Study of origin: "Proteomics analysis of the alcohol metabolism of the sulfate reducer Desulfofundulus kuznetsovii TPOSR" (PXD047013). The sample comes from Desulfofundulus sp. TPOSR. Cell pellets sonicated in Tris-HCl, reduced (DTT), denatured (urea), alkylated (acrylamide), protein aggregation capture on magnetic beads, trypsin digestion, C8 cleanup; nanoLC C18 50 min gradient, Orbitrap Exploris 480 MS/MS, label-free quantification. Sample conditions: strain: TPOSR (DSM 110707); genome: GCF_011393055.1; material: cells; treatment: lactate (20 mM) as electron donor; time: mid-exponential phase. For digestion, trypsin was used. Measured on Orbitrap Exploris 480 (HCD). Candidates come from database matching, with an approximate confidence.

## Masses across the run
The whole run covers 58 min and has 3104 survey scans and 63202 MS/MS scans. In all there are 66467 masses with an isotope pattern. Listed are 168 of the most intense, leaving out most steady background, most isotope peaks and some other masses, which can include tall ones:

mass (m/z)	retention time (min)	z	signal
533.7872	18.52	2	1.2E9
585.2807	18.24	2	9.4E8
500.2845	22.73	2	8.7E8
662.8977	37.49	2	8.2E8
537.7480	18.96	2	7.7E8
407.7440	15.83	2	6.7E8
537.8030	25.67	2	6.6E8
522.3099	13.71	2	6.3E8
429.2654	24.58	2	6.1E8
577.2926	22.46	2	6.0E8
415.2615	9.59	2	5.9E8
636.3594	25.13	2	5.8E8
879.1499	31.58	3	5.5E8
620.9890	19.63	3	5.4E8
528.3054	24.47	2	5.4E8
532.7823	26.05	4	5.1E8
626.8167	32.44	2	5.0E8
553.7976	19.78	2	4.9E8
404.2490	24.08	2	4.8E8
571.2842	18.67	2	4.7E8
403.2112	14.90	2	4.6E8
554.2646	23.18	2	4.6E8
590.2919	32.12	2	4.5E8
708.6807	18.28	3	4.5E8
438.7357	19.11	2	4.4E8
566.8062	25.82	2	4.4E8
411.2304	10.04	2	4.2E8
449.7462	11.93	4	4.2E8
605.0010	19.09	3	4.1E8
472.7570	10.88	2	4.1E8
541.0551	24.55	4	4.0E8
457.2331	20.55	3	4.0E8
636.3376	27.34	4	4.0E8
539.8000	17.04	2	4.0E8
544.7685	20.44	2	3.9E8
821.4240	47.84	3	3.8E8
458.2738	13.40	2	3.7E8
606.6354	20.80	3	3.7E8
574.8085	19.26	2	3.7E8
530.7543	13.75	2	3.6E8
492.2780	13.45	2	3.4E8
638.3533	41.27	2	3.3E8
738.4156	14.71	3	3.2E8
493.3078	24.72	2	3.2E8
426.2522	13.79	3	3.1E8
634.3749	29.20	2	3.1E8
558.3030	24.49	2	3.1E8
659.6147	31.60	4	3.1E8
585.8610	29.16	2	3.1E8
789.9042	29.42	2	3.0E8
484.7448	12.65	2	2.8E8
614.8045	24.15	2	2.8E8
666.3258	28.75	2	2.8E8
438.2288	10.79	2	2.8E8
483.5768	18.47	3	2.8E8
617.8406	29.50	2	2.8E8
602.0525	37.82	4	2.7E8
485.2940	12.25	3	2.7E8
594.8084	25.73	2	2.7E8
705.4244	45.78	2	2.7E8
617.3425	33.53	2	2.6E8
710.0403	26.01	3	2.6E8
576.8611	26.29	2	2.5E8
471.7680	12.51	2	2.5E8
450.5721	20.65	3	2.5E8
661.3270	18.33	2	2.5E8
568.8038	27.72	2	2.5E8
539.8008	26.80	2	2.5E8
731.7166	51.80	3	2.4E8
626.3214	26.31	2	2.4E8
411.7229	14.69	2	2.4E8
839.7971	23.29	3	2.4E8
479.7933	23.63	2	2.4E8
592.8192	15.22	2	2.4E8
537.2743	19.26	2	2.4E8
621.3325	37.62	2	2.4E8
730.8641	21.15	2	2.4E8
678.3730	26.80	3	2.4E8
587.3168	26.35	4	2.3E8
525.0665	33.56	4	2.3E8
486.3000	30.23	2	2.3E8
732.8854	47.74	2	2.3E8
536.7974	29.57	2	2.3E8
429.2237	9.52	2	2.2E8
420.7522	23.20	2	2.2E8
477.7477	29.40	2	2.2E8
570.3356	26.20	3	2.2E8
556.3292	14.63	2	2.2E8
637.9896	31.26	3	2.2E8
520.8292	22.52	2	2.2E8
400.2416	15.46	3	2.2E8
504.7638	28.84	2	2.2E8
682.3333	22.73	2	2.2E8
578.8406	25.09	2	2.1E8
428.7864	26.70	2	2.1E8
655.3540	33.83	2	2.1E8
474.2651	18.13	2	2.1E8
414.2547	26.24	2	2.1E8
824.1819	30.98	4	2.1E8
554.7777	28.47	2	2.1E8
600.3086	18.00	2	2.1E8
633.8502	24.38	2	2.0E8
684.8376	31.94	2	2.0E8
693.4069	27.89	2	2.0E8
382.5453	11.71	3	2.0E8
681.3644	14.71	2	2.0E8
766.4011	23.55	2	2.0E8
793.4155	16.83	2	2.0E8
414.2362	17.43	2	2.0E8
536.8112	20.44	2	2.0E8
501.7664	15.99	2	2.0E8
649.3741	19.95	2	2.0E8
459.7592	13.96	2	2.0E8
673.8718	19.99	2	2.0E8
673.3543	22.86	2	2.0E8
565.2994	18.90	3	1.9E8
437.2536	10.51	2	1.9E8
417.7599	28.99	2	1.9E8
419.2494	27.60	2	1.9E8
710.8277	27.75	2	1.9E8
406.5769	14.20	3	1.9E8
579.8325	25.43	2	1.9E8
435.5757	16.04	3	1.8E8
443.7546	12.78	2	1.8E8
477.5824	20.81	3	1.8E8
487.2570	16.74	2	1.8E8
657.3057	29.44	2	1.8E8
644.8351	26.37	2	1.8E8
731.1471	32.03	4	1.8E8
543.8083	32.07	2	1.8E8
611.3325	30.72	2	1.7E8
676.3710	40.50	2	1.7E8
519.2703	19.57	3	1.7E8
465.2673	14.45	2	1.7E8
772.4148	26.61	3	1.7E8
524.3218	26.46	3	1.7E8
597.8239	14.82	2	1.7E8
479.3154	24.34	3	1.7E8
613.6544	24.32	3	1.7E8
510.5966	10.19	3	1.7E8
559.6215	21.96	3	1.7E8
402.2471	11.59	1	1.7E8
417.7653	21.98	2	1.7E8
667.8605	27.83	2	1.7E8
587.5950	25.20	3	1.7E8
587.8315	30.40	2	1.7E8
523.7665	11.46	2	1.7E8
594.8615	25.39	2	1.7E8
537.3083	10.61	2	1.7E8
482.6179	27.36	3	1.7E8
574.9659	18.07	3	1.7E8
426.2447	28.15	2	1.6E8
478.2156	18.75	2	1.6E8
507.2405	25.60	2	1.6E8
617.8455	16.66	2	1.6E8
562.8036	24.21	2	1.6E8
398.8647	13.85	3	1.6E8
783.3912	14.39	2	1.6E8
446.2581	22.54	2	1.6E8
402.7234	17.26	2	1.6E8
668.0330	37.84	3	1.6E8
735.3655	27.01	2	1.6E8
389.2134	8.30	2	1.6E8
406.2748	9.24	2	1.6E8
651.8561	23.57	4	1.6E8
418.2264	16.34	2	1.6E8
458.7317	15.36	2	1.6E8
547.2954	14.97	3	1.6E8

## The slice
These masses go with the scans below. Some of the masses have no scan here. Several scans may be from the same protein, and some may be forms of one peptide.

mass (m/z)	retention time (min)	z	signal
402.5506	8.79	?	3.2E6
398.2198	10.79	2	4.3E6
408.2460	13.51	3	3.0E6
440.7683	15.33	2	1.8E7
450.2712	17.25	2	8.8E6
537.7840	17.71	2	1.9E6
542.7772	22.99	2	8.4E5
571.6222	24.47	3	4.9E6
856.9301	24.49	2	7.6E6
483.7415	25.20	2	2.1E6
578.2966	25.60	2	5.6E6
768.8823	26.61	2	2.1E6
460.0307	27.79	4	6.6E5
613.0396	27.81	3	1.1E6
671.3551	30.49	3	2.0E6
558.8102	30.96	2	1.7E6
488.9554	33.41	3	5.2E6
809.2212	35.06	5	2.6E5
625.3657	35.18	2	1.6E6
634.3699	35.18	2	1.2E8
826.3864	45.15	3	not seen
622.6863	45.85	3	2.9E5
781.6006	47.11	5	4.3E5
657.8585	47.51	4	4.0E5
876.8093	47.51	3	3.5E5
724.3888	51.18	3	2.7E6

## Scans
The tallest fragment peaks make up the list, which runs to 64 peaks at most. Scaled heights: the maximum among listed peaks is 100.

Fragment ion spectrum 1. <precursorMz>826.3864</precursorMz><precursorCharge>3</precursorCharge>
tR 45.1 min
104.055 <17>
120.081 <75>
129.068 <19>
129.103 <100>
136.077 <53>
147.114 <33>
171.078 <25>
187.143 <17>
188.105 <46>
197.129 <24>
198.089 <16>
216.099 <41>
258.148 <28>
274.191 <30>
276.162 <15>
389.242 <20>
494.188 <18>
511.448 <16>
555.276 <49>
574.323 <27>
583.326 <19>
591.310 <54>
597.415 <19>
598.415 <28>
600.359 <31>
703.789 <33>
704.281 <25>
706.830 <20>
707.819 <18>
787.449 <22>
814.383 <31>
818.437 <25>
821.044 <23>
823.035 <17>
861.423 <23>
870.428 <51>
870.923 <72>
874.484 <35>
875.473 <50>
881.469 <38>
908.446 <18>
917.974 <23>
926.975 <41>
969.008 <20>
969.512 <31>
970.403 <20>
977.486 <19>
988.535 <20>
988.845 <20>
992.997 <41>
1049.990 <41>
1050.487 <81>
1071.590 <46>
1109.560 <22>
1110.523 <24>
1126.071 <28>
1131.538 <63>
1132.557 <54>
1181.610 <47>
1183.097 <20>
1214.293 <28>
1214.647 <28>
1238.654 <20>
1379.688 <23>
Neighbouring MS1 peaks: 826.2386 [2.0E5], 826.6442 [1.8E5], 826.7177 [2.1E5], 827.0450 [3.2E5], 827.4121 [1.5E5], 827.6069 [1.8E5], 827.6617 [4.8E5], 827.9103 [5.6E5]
Peak labels:
y1: 147.114
y8: 818.437
y9: 875.473
y11: 1071.590
y14^2: 706.830
y17^2: 870.428
y18^2: 926.975
y20^2: 1049.990
y21^2: 1131.538
b2: 216.099
b4: 494.188
y1-H2O: 129.103
y17-H2O^2: 861.423
b2-H2O: 198.089
a2: 188.105
immonium M: 104.055
immonium F: 120.081
immonium Y: 136.077
y17^2 iso1: 870.923
y20^2 iso1: 1050.487
Peptide: NTYDMIIVDSTDPVGPAEGLFGK with a potassium ion in place of a proton (+37.956 Da) (unlocalised), low, 40%
From: Polyamine aminopropyltransferase (speE, A0A1M6L4E5, Desulfofundulus thermosubterraneus), if the peptide is right

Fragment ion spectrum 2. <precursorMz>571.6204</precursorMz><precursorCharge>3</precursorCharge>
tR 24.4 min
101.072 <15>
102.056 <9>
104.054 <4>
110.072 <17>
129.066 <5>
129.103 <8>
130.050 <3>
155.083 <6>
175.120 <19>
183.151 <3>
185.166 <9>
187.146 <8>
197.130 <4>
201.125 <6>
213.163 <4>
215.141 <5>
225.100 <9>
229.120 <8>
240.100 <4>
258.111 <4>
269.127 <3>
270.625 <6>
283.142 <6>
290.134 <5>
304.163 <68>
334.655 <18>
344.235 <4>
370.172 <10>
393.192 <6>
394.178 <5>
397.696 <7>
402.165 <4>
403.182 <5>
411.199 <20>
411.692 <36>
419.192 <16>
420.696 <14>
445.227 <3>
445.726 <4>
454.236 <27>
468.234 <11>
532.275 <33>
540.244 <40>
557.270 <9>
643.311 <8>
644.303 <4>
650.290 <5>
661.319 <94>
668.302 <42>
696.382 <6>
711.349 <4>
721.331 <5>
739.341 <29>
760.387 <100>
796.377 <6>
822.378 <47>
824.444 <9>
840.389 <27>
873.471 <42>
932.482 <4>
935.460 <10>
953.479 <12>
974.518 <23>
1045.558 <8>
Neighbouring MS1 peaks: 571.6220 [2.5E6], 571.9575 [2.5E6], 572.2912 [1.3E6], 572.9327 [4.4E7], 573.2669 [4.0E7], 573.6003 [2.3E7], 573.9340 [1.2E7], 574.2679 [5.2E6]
Peak labels:
y1: 175.120
y2: 304.163
y3: 419.192
y4: 532.275
y5: 661.319
y6: 760.387
y7: 873.471
y8: 974.518
y9: 1045.558
b2: 225.100
b4: 411.199
b5: 540.244
b5^2: 270.625
b6: 668.302
b6^2: 334.655
b7: 739.341
b7^2: 370.172
b8: 840.389
b8^2: 420.696
b9: 953.479
y3-NH3: 402.165
y5-H2O: 643.311
b4-H2O: 393.192
b6-H2O: 650.290
b7-H2O: 721.331
b8-H2O: 822.378
b8-H2O^2: 411.692
b9-H2O: 935.460
b9-H2O^2: 468.234
a7: 711.349
internal-LV-CO: 185.166
internal-TL-CO: 187.146
internal-TL-H2O: 197.130
internal-VE-CO: 201.125
internal-LV: 213.163
internal-TL: 215.141
internal-VE: 229.120
internal-EQ-H2O: 240.100
internal-EQ: 258.111
internal-SSVE: 403.182
immonium Q: 101.072
immonium E: 102.056
immonium H: 110.072
Peptide: HSSVEQATLVEIDER, high, 99%
From: Polyamine aminopropyltransferase (speE, A0A1M6L4E5, Desulfofundulus thermosubterraneus)

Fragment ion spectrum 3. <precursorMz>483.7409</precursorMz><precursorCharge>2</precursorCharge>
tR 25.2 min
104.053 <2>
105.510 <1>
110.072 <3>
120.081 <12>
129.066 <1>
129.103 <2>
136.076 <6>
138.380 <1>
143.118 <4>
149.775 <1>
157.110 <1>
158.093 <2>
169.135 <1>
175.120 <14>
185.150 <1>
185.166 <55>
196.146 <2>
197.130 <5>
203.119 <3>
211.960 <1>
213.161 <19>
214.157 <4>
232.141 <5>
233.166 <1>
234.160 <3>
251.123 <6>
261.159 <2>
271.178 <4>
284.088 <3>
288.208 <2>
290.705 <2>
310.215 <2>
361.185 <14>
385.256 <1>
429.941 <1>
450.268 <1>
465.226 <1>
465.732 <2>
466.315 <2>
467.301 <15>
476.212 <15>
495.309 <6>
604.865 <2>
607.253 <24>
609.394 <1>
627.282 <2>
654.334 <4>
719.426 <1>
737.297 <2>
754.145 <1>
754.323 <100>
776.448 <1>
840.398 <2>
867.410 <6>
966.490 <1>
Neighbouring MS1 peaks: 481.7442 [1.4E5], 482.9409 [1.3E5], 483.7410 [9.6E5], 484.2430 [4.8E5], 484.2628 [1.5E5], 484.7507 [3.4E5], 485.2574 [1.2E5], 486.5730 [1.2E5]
Peak labels:
y1: 175.120
y2: 232.141
y3: 361.185
y4: 476.212
y5: 607.253
y6: 754.323
y7: 867.410
b2: 213.161
y1-H2O: 157.110
y1-NH3: 158.093
y6-NH3: 737.297
a2: 185.166
internal-IF-CO: 233.166
internal-IF: 261.159
immonium M: 104.053
immonium F: 120.081
Peptide: VIFMDEGR, fairly high, 95%
From: Amino acid ABC transporter ATP-binding protein, PAAT family (TC 3.A.1.3.-) (SAMN02745219_03355, A0A1M6M7Z5, Desulfofundulus thermosubterraneus)

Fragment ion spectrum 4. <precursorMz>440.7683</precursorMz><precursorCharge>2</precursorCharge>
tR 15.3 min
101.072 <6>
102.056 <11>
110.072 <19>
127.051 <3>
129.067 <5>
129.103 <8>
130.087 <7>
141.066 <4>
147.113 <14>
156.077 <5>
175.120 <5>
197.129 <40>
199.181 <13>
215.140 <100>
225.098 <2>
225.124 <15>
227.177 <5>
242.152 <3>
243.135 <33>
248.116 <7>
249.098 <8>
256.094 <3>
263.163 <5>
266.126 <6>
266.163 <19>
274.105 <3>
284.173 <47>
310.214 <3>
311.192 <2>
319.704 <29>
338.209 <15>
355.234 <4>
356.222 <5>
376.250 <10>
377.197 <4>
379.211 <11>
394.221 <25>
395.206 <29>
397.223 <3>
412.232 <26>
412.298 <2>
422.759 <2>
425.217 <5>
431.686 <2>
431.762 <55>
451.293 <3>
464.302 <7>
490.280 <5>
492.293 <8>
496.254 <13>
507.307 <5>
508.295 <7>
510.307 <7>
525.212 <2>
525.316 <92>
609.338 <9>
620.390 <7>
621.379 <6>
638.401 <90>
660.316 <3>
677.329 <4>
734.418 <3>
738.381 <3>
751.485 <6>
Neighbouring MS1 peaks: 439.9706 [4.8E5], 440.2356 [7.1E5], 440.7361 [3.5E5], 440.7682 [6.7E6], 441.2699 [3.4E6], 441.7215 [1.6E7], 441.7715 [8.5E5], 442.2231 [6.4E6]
Peak labels:
y1: 147.113
y2: 284.173
y3: 412.232
y4: 525.316
y4^2: 263.163
y5: 638.401
y5^2: 319.704
y6: 751.485
y6^2: 376.250
b2: 243.135
b3: 356.222
b6: 734.418
y1-H2O: 129.103
y1-NH3: 130.087
y2-H2O: 266.163
y3-H2O: 394.221
y3-NH3: 395.206
y4-H2O: 507.307
y4-NH3: 508.295
y5-NH3: 621.379
y5-NH3^2: 311.192
b2-H2O: 225.124
b3-H2O: 338.209
b4-H2O: 451.293
a1: 102.056
a2: 215.140
precursor-H2O^2: 431.762
internal-LL-CO: 199.181
internal-LL: 227.177
internal-LQ: 242.152
internal-QH: 266.126
internal-LLQ: 355.234
internal-LQH: 379.211
internal-LLQH: 492.293
immonium Q: 101.072
immonium H: 110.072
Peptide: ELLLQHK, high, 99%
From: Cobalt-precorrin 3 C17-methyltransferase (SAMN02745219_00950, A0A1M6DKQ3, Desulfofundulus thermosubterraneus)
Probable co-eluting peptide: GSELASYR (2+), giving y1 175.120, b3 274.105, y3 425.217, y4 496.254, y5 609.338, y6 738.381

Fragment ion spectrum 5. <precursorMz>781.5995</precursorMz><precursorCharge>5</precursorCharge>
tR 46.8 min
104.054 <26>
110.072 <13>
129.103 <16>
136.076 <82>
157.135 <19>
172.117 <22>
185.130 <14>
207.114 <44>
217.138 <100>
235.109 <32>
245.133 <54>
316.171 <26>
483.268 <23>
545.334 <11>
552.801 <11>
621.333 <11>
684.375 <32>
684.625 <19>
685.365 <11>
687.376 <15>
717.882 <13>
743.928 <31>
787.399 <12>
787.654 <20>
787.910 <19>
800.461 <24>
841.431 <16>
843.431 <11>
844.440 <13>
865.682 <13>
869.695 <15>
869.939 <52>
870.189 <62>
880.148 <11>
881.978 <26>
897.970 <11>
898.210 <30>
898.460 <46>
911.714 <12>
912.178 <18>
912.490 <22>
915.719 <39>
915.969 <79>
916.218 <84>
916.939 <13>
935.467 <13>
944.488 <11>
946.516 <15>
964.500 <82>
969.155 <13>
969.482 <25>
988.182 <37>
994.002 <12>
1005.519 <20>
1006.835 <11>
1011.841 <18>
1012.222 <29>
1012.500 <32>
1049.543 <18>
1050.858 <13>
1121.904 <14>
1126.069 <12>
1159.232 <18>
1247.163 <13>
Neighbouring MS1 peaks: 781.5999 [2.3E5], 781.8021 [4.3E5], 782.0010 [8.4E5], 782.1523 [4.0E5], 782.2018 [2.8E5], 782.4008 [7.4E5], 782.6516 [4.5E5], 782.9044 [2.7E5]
Peak labels:
y4: 483.268
y9: 1005.519
y10^2: 552.801
y11^2: 621.333
y15^2: 843.431
y24^3: 935.467
y25^3: 969.155
y26^3: 1011.841
y27^3: 1049.543
y30^3: 1159.232
b2: 245.133
b3: 316.171
a2: 217.138
immonium M: 104.054
immonium H: 110.072
immonium Y: 136.076
y25^3 iso1: 969.482
Peptide: MLALDDVIQTTVKDEFVYHEMIAHVGLNTHPNPR, fairly high, 90%
From: Polyamine aminopropyltransferase (speE, A0A1M6L4E5, Desulfofundulus thermosubterraneus)

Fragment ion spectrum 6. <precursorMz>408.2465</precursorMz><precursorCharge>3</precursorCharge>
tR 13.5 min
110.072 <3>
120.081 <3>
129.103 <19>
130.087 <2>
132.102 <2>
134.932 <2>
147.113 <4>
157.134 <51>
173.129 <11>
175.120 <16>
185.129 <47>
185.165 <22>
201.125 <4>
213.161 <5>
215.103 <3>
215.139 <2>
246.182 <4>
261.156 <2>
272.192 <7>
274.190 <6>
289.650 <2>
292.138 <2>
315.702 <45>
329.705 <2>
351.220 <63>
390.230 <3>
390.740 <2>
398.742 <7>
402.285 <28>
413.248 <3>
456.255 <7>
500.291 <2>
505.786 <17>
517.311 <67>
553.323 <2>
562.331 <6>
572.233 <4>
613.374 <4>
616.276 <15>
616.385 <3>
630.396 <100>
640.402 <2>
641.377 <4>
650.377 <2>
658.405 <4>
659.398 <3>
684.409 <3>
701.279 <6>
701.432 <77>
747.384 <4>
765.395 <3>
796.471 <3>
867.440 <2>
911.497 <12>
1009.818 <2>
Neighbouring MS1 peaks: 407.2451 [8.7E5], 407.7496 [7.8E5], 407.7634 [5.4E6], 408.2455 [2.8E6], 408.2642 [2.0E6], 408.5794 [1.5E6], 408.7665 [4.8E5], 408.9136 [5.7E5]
Peak labels:
y1: 147.113
y2: 246.182
y7: 796.471
y7^2: 398.742
y8: 911.497
y8^2: 456.255
y9^2: 505.786
y10^2: 562.331
b2: 213.161
y1-H2O: 129.103
y1-NH3: 130.087
y7-NH3^2: 390.230
y10-H2O^2: 553.323
a2: 185.165
immonium H: 110.072
Peptide: VIVDDGIKHVK, fairly high, 90%
From: Polyamine aminopropyltransferase (speE, A0A1M6L4E5, Desulfofundulus thermosubterraneus)

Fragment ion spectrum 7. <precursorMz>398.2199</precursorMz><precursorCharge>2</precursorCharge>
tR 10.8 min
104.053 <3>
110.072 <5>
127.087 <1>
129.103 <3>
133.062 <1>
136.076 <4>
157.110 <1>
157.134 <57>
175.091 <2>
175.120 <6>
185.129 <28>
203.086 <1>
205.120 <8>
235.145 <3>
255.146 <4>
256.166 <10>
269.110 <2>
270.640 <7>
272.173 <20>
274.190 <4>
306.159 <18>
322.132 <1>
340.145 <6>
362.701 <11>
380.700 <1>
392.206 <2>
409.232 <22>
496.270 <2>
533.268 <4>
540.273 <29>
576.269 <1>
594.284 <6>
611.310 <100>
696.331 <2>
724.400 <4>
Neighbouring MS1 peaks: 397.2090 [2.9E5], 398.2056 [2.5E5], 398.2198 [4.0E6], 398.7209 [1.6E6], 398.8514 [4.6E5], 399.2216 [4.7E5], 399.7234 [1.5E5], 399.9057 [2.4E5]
Peak labels:
y1: 175.120
y2: 272.173
y3: 409.232
y4: 540.273
y4^2: 270.640
y5: 611.310
y5^2: 306.159
y6: 724.400
y6^2: 362.701
b2: 185.129
b3: 256.166
y1-H2O: 157.110
y2-NH3: 255.146
y3-NH3: 392.206
y5-NH3: 594.284
a2: 157.134
internal-AM-CO: 175.091
internal-AM: 203.086
internal-MH: 269.110
internal-AMH: 340.145
immonium M: 104.053
immonium H: 110.072
Peptide: ALAMHPR, high, 99%
From: Amino acid ABC transporter ATP-binding protein, PAAT family (TC 3.A.1.3.-) (SAMN02745219_03355, A0A1M6M7Z5, Desulfofundulus thermosubterraneus)

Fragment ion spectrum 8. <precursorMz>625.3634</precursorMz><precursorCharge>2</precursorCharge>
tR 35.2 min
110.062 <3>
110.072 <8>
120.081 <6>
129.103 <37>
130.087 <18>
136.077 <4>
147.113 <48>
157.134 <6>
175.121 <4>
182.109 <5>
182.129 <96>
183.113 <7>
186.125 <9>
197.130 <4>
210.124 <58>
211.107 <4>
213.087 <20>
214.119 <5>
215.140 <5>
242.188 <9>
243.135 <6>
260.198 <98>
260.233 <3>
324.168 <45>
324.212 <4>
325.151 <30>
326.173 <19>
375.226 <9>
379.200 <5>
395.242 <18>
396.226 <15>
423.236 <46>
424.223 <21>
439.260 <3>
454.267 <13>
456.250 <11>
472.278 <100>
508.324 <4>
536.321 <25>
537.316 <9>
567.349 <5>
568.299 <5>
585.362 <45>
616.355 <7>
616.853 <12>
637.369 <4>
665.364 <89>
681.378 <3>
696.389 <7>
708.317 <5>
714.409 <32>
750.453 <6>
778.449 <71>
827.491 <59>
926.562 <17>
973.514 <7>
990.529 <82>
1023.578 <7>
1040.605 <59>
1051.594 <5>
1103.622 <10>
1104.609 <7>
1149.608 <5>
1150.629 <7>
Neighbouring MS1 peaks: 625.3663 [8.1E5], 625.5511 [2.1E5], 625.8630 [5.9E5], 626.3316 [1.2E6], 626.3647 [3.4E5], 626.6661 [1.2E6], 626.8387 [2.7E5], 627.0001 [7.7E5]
Peak labels: none
Peptide: unassigned

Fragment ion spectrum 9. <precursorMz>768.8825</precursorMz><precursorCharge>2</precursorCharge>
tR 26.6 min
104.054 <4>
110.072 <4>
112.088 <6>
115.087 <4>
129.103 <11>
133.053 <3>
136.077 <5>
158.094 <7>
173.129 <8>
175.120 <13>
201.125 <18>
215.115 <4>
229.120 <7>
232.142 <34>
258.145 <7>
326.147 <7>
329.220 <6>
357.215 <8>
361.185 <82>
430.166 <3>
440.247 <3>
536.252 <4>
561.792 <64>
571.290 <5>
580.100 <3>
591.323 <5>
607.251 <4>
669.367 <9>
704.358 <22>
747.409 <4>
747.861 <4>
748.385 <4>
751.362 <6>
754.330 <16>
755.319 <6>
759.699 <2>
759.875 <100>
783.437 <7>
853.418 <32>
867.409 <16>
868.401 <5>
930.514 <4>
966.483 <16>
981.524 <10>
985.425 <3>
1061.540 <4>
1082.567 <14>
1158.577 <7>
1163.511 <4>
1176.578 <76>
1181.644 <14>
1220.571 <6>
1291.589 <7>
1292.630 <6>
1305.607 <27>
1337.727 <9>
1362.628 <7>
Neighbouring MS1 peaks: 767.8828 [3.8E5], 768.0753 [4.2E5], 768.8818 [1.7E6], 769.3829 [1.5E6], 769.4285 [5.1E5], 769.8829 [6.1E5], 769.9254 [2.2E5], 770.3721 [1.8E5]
Against scan 3, the neutral mass is about 570.28 Da heavier. The peaks in common include that scan's y1, y2, y3, y5, y6 and y7. Moved by the same mass: that scan's b2 to 783.437 (b7 here).
Peak labels:
y1: 175.120
y2: 232.142
y3: 361.185
y5: 607.251
y6: 754.330
y7: 867.409
y8: 966.483
y9^2: 561.792
y12^2: 704.358
b2: 229.120
b5: 571.290
b7: 783.437
b8: 930.514
b9: 1061.540
b10: 1176.578
b11: 1305.607
b12: 1362.628
y1-NH3: 158.094
y2-NH3: 215.115
y10-NH3: 1220.571
b10-H2O: 1158.577
a2: 201.125
precursor-H2O^2: 759.875
immonium M: 104.054
immonium R-NH3: 112.088
Peptide: EVADRVIFMDEGR, high, 99%
From: Amino acid ABC transporter ATP-binding protein, PAAT family (TC 3.A.1.3.-) (SAMN02745219_03355, A0A1M6M7Z5, Desulfofundulus thermosubterraneus)

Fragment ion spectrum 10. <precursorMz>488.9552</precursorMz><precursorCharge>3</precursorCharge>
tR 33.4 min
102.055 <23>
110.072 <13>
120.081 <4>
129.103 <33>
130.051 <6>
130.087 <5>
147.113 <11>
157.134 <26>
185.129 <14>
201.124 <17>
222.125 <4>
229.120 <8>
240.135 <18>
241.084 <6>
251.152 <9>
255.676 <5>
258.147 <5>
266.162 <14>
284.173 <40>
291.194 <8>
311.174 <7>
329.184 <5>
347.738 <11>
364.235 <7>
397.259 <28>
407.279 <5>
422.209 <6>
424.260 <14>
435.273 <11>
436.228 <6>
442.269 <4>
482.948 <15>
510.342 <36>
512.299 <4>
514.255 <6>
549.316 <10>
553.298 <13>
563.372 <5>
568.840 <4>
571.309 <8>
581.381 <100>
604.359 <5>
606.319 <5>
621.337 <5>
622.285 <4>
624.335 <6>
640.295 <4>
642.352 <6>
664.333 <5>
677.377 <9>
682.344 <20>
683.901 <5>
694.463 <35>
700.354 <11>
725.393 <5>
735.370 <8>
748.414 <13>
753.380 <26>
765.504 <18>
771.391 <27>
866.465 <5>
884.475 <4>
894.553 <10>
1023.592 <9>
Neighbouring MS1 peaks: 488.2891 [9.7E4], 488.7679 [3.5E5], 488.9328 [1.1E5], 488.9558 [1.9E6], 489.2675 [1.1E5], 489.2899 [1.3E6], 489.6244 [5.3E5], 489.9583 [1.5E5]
Peak labels:
y1: 147.113
y2: 284.173
y3: 397.259
y4: 510.342
y4^2: 255.676
y5: 581.381
y5^2: 291.194
y6: 694.463
y6^2: 347.738
y7: 765.504
y8: 894.553
y9: 1023.592
y9^2: 512.299
y10^2: 568.840
y11^2: 604.359
b2: 258.147
b3: 329.184
b4: 442.269
b5: 571.309
b6: 700.354
b7: 771.391
b8: 884.475
y1-H2O: 129.103
y1-NH3: 130.087
y2-H2O: 266.162
b2-H2O: 240.135
b3-H2O: 311.174
b4-H2O: 424.260
b5-H2O: 553.298
b6-H2O: 682.344
b7-H2O: 753.380
b8-H2O: 866.465
a1: 102.055
precursor-H2O^3: 482.948
internal-AI-CO: 157.134
internal-AI: 185.129
internal-LH: 251.152
internal-LLH: 364.235
internal-ALLH: 435.273
immonium H: 110.072
Peptide: EKAIEEALALLHK, high, 99%
From: Amino acid ABC transporter ATP-binding protein, PAAT family (TC 3.A.1.3.-) (SAMN02745219_03355, A0A1M6M7Z5, Desulfofundulus thermosubterraneus)

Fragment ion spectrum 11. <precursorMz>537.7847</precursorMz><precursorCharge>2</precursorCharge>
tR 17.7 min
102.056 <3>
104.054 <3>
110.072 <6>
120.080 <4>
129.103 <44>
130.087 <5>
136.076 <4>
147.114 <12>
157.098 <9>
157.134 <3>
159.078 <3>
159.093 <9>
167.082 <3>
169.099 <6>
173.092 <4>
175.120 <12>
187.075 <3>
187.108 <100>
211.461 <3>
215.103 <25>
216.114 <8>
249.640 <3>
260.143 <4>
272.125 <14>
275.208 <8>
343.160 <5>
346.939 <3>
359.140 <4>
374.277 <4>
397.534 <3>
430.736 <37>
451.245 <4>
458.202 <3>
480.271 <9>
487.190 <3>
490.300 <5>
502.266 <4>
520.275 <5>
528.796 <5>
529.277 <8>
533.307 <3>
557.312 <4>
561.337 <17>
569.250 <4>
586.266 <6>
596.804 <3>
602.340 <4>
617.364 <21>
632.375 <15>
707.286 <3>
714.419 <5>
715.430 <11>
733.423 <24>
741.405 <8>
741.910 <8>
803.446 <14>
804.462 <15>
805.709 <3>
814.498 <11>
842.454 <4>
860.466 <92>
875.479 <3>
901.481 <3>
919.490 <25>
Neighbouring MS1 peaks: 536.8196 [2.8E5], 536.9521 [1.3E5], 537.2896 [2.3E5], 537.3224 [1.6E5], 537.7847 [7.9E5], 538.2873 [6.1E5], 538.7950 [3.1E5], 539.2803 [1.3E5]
Peak labels:
y1: 147.114
y2: 275.208
y3: 374.277
y5: 617.364
y6: 803.446
y7: 860.466
y7^2: 430.736
y8^2: 480.271
b2: 215.103
b3: 272.125
b4: 458.202
y1-H2O: 129.103
y1-NH3: 130.087
y7-H2O: 842.454
a2: 187.108
internal-VG: 157.098
internal-DQV: 343.160
immonium W: 159.093
Peptide: DVGWDQVKK, high, 99%
From: Nucleotidyl transferase AbiEii toxin, Type IV TA system (SAMN02745219_00773, A0A1M6CVT8, Desulfofundulus thermosubterraneus)

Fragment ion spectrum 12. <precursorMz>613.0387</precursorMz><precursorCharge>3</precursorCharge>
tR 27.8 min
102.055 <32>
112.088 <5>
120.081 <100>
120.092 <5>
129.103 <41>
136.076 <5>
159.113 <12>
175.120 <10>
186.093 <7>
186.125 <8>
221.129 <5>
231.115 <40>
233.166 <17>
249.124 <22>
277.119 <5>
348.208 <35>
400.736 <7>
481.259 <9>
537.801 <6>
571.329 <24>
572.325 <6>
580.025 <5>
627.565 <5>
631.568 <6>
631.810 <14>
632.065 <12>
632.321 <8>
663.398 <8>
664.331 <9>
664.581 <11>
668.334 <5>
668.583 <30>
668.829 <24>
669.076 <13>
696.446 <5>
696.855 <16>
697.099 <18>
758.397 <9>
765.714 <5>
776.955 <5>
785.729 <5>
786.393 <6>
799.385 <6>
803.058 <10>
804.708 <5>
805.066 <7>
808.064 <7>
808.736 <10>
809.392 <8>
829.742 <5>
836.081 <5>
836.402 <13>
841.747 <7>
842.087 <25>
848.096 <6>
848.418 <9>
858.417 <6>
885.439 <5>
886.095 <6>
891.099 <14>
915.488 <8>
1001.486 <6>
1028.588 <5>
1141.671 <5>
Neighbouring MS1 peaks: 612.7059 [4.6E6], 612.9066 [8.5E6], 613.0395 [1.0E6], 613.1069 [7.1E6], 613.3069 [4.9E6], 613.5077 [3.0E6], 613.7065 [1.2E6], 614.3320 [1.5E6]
Peak labels:
y1: 175.120
y5: 571.329
y7^2: 400.736
y8: 915.488
y9: 1028.588
y10: 1141.671
y12^2: 663.398
y14^2: 776.955
b7: 696.446
a2: 129.103
immonium E: 102.055
immonium R-NH3: 112.088
Peptide: VGKNIAILLDTKGPEIR, fairly high, 85%
From: Pyruvate kinase (SAMN02745219_02798, A0A1M6K6L6, Desulfofundulus thermosubterraneus)

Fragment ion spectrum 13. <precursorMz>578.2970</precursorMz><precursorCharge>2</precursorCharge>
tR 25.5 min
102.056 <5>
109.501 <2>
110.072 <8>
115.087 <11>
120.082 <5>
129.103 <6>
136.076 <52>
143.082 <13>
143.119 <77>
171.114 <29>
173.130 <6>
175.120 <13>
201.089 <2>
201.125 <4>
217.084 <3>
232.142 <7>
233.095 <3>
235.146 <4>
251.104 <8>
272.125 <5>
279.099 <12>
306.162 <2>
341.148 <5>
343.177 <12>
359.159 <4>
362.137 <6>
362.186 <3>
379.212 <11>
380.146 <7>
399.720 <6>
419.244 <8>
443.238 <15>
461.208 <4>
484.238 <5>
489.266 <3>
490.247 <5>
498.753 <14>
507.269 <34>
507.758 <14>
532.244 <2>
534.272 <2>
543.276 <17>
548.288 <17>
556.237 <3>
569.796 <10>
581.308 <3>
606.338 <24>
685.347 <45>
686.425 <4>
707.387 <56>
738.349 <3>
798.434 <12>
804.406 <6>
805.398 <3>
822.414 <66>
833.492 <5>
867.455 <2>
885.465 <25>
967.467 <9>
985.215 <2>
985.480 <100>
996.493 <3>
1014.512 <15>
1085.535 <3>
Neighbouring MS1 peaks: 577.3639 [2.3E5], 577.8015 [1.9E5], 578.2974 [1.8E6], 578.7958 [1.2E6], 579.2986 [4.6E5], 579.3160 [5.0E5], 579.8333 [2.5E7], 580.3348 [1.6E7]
Peak labels:
y1: 175.120
y2: 232.142
y3: 379.212
y4: 507.269
y5: 606.338
y6: 707.387
y7: 822.414
y8: 985.480
b2: 171.114
y3-NH3: 362.186
y4-NH3: 490.247
y7-H2O: 804.406
y8-H2O: 967.467
y8-H2O^2: 484.238
b5-H2O: 532.244
a2: 143.119
internal-TV-CO: 173.130
internal-TV: 201.125
internal-DT: 217.084
internal-YD-CO: 251.104
internal-YD: 279.099
internal-YDT-H2O: 362.137
internal-YDT: 380.146
immonium F: 120.082
immonium Y: 136.076
Peptide: AVYDTVQFGR, high, 99%
From: Polyamine aminopropyltransferase (speE, A0A1M6L4E5, Desulfofundulus thermosubterraneus)

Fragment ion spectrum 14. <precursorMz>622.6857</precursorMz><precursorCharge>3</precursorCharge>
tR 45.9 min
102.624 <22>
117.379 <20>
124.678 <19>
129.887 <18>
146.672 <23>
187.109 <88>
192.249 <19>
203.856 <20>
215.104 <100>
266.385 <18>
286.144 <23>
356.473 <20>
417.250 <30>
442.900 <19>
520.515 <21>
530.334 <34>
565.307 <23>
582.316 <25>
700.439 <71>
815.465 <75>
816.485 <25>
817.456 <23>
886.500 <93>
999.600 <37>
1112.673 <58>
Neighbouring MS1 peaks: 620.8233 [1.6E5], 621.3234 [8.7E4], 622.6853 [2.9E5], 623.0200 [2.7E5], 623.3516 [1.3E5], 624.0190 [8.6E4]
Peak labels:
y3: 417.250
y4: 530.334
y6: 700.439
y7: 815.465
y8: 886.500
y9: 999.600
y10: 1112.673
b2: 215.104
b3: 286.144
a2: 187.109
Peptide: DVAPGNTVLIADGLIELR, high, 99%
From: Pyruvate kinase (SAMN02745219_02798, A0A1M6K6L6, Desulfofundulus thermosubterraneus)

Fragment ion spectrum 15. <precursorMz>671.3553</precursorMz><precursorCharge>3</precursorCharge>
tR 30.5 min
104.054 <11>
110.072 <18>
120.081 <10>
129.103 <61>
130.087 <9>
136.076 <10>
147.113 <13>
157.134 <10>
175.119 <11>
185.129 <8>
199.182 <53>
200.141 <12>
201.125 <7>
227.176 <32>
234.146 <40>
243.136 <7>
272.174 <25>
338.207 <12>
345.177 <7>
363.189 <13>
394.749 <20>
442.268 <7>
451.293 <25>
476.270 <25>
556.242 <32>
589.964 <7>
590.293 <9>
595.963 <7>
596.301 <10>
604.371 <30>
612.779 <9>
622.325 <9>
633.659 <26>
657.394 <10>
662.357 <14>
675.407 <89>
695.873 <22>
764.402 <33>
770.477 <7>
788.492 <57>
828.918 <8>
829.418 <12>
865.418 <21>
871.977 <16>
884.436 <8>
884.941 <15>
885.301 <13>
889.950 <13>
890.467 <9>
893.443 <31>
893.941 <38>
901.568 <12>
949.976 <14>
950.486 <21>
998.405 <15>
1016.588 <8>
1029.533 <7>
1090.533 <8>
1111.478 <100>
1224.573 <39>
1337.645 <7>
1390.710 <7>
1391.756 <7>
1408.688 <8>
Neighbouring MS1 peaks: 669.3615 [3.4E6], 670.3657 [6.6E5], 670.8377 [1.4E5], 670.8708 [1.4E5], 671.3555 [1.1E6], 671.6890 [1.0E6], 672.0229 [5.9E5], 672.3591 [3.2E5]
Peak labels:
y1: 147.113
y2: 234.146
y3: 363.189
y4: 476.270
y5: 604.371
y6: 675.407
y6^2: 338.207
y7: 788.492
y7^2: 394.749
y8: 901.568
y8^2: 451.293
y9: 1016.588
y13: 1390.710
y13^2: 695.873
y14^2: 764.402
y15^2: 828.918
y16^2: 893.443
y16^3: 595.963
y17^2: 949.976
y17^3: 633.659
b2: 227.176
b5: 622.325
b8: 865.418
b10: 1111.478
b10^2: 556.242
b11: 1224.573
b11^2: 612.779
b12: 1337.645
b13: 1408.688
b16^2: 889.950
y1-H2O: 129.103
y1-NH3: 130.087
y3-H2O: 345.177
y6-H2O: 657.394
y7-H2O: 770.477
y16-H2O^2: 884.436
y16-NH3^2: 884.941
a2: 199.182
internal-IA-CO: 157.134
internal-IA: 185.129
internal-AK: 200.141
internal-LE: 243.136
internal-AKIE: 442.268
immonium M: 104.054
immonium H: 110.072
y16^3 iso1: 596.301
y15^2 iso1: 829.418
y16^2 iso1: 893.941
y17^2 iso1: 950.486
Peptide: ILEEHGADMDIIAKIESK, high, 99%
From: Pyruvate kinase (SAMN02745219_02798, A0A1M6K6L6, Desulfofundulus thermosubterraneus)

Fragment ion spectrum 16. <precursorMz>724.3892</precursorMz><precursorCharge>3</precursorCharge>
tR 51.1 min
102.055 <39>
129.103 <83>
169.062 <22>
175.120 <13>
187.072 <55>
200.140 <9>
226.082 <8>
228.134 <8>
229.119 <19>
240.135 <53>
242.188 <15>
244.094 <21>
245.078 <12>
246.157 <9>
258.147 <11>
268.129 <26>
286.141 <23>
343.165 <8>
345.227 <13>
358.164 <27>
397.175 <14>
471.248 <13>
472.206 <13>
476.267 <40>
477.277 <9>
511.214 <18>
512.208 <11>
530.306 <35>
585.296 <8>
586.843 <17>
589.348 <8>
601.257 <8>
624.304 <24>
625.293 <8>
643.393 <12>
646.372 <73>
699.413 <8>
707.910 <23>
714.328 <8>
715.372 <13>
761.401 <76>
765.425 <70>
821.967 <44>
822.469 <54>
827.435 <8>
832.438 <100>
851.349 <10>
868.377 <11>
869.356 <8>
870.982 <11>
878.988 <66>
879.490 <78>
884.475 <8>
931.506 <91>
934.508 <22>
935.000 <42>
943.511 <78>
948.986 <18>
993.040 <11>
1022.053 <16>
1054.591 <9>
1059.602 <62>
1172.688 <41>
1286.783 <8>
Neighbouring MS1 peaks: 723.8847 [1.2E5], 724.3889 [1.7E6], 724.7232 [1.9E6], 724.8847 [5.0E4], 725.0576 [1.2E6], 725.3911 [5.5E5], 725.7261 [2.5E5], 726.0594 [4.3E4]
Peak labels:
y1: 175.120
y2: 246.157
y3: 345.227
y4: 476.267
y5: 589.348
y6: 646.372
y7: 761.401
y8: 832.438
y9: 931.506
y10: 1059.602
y10^2: 530.306
y11: 1172.688
y11^2: 586.843
y12^2: 643.393
y13^2: 707.910
y14^2: 765.425
y15^2: 821.967
y16^2: 878.988
y17^2: 943.511
y18^2: 993.040
b2: 187.072
b3: 286.141
y17-H2O^2: 934.508
y17-NH3^2: 935.000
b2-H2O: 169.062
b3-H2O: 268.129
b4-H2O: 397.175
b5-H2O: 511.214
b6-H2O: 624.304
b8-H2O: 868.377
b8-NH3: 869.356
a1: 102.055
a3: 258.147
internal-NL-CO: 200.140
internal-EN-H2O: 226.082
internal-NL: 228.134
internal-VE: 229.119
internal-IK: 242.188
internal-EN: 244.094
internal-DE: 245.078
internal-VEN: 343.165
internal-LDE: 358.164
internal-LDEI: 471.248
internal-ENLD: 472.206
y15^2 iso1: 822.469
y16^2 iso1: 879.490
Peptide: EGVENLDEIIKVADGIMVAR, high, 99%
From: Pyruvate kinase (SAMN02745219_02798, A0A1M6K6L6, Desulfofundulus thermosubterraneus)

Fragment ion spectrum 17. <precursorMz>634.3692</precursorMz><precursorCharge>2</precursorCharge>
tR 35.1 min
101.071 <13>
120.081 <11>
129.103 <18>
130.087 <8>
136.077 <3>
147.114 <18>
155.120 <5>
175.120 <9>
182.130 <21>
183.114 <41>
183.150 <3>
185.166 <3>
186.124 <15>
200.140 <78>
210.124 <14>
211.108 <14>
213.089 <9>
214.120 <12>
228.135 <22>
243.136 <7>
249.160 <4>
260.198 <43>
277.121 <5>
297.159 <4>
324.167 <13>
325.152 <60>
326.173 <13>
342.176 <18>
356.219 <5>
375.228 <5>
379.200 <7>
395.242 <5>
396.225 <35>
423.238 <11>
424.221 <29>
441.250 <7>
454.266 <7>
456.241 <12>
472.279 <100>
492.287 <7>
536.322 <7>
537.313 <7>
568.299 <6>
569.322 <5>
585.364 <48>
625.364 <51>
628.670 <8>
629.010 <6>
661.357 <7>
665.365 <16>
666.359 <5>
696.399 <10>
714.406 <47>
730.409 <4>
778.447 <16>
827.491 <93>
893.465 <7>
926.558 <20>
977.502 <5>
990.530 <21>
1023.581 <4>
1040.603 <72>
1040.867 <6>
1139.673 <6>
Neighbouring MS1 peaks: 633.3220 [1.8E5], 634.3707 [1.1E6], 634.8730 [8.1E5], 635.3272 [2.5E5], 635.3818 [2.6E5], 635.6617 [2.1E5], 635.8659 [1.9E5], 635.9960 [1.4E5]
Peak labels:
y1: 147.114
y2: 260.198
y3: 375.228
y4: 472.279
y5: 585.364
y6: 714.406
y7: 827.491
y8: 926.558
y9: 1040.603
y10: 1139.673
b2: 228.135
b3: 342.176
b4: 441.250
y1-H2O: 129.103
y1-NH3: 130.087
y4-H2O: 454.266
y6-H2O: 696.399
y9-NH3: 1023.581
b2-H2O: 210.124
b2-NH3: 211.108
b3-H2O: 324.167
b3-NH3: 325.152
b4-H2O: 423.238
b4-NH3: 424.221
b5-H2O: 536.322
b6-H2O: 665.365
b7-H2O: 778.447
b9-H2O: 990.530
a1: 101.071
a2: 200.140
precursor-H2O^2: 625.364
internal-VN-CO: 186.124
internal-PD: 213.089
internal-VN: 214.120
internal-LE: 243.136
internal-LPD: 326.173
internal-LEL: 356.219
Peptide: QVNVLELPDLK, high, 99%
From: Polyamine aminopropyltransferase (speE, A0A1M6L4E5, Desulfofundulus thermosubterraneus)

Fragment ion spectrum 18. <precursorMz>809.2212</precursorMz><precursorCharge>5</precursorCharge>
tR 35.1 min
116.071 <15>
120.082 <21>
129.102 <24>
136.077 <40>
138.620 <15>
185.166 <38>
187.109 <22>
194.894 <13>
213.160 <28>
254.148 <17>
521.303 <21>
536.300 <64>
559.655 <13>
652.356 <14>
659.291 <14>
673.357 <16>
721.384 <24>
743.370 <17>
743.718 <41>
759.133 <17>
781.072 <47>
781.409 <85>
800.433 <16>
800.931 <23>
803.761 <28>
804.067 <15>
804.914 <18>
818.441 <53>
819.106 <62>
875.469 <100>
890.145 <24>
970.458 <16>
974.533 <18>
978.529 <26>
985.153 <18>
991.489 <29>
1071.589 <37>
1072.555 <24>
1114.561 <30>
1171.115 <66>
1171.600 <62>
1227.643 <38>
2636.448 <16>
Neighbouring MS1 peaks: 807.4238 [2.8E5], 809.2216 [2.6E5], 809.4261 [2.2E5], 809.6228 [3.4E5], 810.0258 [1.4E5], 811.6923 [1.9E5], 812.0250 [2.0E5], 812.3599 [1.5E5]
Peak labels:
y5: 521.303
y7: 721.384
y8: 818.441
y9: 875.469
y10: 974.533
y11: 1071.589
y11^2: 536.300
b2: 213.160
b19^2: 1114.561
b19^3: 743.370
b20^2: 1171.115
b20^3: 781.072
b21^2: 1227.643
b23^3: 890.145
y1-H2O: 129.102
y2-NH3: 187.109
y8-H2O: 800.433
a2: 185.166
immonium F: 120.082
immonium Y: 136.077
b20^3 iso1: 781.409
Peptide: VIVDDGIKHVKENRNTYDMIIVDSTDPVGPAEGLFGK, fairly high, 90%
From: Polyamine aminopropyltransferase (speE, A0A1M6L4E5, Desulfofundulus thermosubterraneus)

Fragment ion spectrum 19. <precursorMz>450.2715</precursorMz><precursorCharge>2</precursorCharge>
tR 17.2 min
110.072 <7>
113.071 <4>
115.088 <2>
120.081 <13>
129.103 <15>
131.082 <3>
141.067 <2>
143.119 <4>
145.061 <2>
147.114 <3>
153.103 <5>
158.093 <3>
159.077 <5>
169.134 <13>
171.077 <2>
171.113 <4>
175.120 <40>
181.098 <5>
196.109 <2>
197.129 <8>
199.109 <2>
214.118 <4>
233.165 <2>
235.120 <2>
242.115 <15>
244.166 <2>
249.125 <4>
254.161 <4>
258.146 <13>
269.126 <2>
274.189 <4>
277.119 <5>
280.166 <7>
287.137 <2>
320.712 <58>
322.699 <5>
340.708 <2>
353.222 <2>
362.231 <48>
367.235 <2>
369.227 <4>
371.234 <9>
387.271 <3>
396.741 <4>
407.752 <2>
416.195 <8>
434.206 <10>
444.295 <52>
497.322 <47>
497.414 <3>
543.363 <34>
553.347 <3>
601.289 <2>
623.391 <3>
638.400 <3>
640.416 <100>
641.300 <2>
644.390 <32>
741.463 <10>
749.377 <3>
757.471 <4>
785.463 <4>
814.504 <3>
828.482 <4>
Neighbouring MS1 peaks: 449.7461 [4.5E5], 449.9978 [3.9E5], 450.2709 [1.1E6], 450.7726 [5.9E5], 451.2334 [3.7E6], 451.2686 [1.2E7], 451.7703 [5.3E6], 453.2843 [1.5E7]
Peak labels:
y1: 175.120
y2: 274.189
y3: 387.271
y4: 444.295
y5: 543.363
y6: 640.416
y6^2: 320.712
y7: 741.463
y7^2: 371.234
b2: 159.077
y1-NH3: 158.093
y6-NH3: 623.391
y7-H2O^2: 362.231
b2-H2O: 141.067
b3-H2O: 242.115
a2: 131.082
internal-GI-CO: 143.119
internal-PV-CO: 169.134
internal-GI: 171.113
internal-TP-H2O: 181.098
internal-PV: 197.129
internal-TP: 199.109
internal-PVGI: 367.235
Peptide: ASTPVGIVR, high, 99%
From: Cobalt-precorrin 3 C17-methyltransferase (SAMN02745219_00950, A0A1M6DKQ3, Desulfofundulus thermosubterraneus)
Probable co-eluting peptide: SGLFPRPK (2+), giving b2 145.061, y1 147.114, y2 244.166, b3 258.146, y4 497.322, y5 644.390, y6 757.471

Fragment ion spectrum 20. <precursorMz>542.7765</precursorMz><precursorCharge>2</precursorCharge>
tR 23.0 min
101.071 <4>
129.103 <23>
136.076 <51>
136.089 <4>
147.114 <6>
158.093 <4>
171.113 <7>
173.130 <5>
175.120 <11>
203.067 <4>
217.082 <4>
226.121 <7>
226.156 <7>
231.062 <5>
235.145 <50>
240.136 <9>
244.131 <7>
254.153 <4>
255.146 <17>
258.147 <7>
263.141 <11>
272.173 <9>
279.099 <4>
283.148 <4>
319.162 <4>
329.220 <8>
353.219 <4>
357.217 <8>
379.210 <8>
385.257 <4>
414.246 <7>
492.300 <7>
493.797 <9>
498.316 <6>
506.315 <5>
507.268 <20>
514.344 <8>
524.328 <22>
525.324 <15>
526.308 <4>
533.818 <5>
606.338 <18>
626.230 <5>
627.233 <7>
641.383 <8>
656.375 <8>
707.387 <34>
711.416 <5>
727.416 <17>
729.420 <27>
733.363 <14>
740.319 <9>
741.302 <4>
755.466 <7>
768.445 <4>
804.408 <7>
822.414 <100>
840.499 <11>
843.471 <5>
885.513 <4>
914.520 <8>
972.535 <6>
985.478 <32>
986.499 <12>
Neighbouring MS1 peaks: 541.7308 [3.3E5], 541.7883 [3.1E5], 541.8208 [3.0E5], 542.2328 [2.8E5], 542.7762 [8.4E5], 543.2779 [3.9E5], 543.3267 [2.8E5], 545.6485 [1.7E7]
Relative to scan 13, the neutral mass is about 71.04 Da lighter. Shared peaks include that scan's y1, y3, y4, y5, y6, y7 and y8.
Peak labels:
y1: 175.120
y3: 379.210
y4: 507.268
y5: 606.338
y6: 707.387
y7: 822.414
y8: 985.478
b2: 263.141
y1-NH3: 158.093
y7-H2O: 804.408
a2: 235.145
internal-DT: 217.082
internal-YD: 279.099
immonium Q: 101.071
immonium Y: 136.076
Peptide: VYDTVQFGR, high, 99%
From: Polyamine aminopropyltransferase (speE, A0A1M6L4E5, Desulfofundulus thermosubterraneus)

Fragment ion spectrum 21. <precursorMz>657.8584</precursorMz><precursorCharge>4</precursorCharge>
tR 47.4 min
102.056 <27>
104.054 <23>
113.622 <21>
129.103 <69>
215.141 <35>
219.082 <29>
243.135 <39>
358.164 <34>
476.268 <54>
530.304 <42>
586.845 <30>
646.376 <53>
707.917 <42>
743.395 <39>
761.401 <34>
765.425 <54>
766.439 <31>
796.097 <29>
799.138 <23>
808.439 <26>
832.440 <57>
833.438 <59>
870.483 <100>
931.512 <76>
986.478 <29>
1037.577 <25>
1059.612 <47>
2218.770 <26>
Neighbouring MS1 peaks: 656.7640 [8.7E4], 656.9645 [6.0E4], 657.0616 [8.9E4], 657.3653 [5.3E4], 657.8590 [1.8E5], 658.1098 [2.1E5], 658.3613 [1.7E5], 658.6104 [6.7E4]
Compared with scan 16, the neutral mass is about 457.26 Da heavier. Recurring here: scan 16's y7, y8, y9, y10, y10^2, y11^2, y13^2 and y14^2. Shifted by that mass: that scan's b3 to 743.395 (b7 here).
Peak labels:
y4: 476.268
y6: 646.376
y7: 761.401
y8: 832.440
y9: 931.512
y10: 1059.612
y10^2: 530.304
y11^2: 586.845
y13^2: 707.917
y14^2: 765.425
y22^3: 796.097
b2: 243.135
b7: 743.395
b9: 986.478
y16-NH3^2: 870.483
a2: 215.141
internal-LDE: 358.164
immonium E: 102.056
immonium M: 104.054
y8 iso1: 833.438
Peptide: IESKEGVENLDEIIKVADGIMVAR, high, 99%
From: Pyruvate kinase (SAMN02745219_02798, A0A1M6K6L6, Desulfofundulus thermosubterraneus)

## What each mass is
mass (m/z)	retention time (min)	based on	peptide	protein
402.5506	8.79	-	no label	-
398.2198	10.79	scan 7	ALAMHPR	Amino acid ABC transporter ATP-binding protein, PAAT family (TC 3.A.1.3.-) (A0A1M6M7Z5)
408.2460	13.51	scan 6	VIVDDGIKHVK	speE
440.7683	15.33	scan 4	ELLLQHK	Cobalt-precorrin 3 C17-methyltransferase (A0A1M6DKQ3)
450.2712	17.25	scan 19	ASTPVGIVR	Cobalt-precorrin 3 C17-methyltransferase (A0A1M6DKQ3)
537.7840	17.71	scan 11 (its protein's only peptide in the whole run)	DVGWDQVKK	Nucleotidyl transferase AbiEii toxin, Type IV TA system (A0A1M6CVT8) (rests on one peptide)
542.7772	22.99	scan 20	VYDTVQFGR	speE
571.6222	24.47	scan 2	HSSVEQATLVEIDER	speE
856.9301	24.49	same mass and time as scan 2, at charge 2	HSSVEQATLVEIDER	speE
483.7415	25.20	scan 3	VIFMDEGR	Amino acid ABC transporter ATP-binding protein, PAAT family (TC 3.A.1.3.-) (A0A1M6M7Z5)
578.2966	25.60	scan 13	AVYDTVQFGR	speE
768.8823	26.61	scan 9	EVADRVIFMDEGR	Amino acid ABC transporter ATP-binding protein, PAAT family (TC 3.A.1.3.-) (A0A1M6M7Z5)
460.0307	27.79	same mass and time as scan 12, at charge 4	VGKNIAILLDTKGPEIR	Pyruvate kinase (A0A1M6K6L6)
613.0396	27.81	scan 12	VGKNIAILLDTKGPEIR	Pyruvate kinase (A0A1M6K6L6)
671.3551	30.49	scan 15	ILEEHGADMDIIAKIESK	Pyruvate kinase (A0A1M6K6L6)
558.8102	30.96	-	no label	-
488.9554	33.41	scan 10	EKAIEEALALLHK	Amino acid ABC transporter ATP-binding protein, PAAT family (TC 3.A.1.3.-) (A0A1M6M7Z5)
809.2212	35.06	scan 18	VIVDDGIKHVKENRNTYDMIIVDSTDPVGPAEGLFGK	speE
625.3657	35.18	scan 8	no label	-
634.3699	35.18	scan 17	QVNVLELPDLK	speE
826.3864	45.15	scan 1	NTYDMIIVDSTDPVGPAEGLFGK, carrying a potassium ion in place of a proton (+37.956 Da) at an undetermined site (only a guess)	speE, if the peptide is right
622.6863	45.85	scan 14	DVAPGNTVLIADGLIELR	Pyruvate kinase (A0A1M6K6L6)
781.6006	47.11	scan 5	MLALDDVIQTTVKDEFVYHEMIAHVGLNTHPNPR	speE
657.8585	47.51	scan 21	IESKEGVENLDEIIKVADGIMVAR	Pyruvate kinase (A0A1M6K6L6)
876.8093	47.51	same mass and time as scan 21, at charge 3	IESKEGVENLDEIIKVADGIMVAR	Pyruvate kinase (A0A1M6K6L6)
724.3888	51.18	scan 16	EGVENLDEIIKVADGIMVAR	Pyruvate kinase (A0A1M6K6L6)

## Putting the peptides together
- Scans 2, 5, 6, 13, 17, 18 and 20: 7 peptides of Polyamine aminopropyltransferase (speE, A0A1M6L4E5, Desulfofundulus thermosubterraneus). These scans cover residues 34-77, 96-110, 133-169 and 241-251 of its 277 residues. Scan 1 may belong here too.
- Scans 3, 7, 9 and 10: 4 peptides of Amino acid ABC transporter ATP-binding protein, PAAT family (TC 3.A.1.3.-) (SAMN02745219_03355, A0A1M6M7Z5, Desulfofundulus thermosubterraneus). These scans cover residues 113-125, 152-158 and 203-215 of its 261 residues.
- Scans 4 and 19: 2 peptides of Cobalt-precorrin 3 C17-methyltransferase (SAMN02745219_00950, A0A1M6DKQ3, Desulfofundulus thermosubterraneus). These scans cover residues 174-180 and 182-190 of its 240 residues.
- Scans 12, 14, 15, 16 and 21: 5 peptides of Pyruvate kinase (SAMN02745219_02798, A0A1M6K6L6, Desulfofundulus thermosubterraneus). These scans cover residues 57-73, 114-131 and 204-241 of its 583 residues.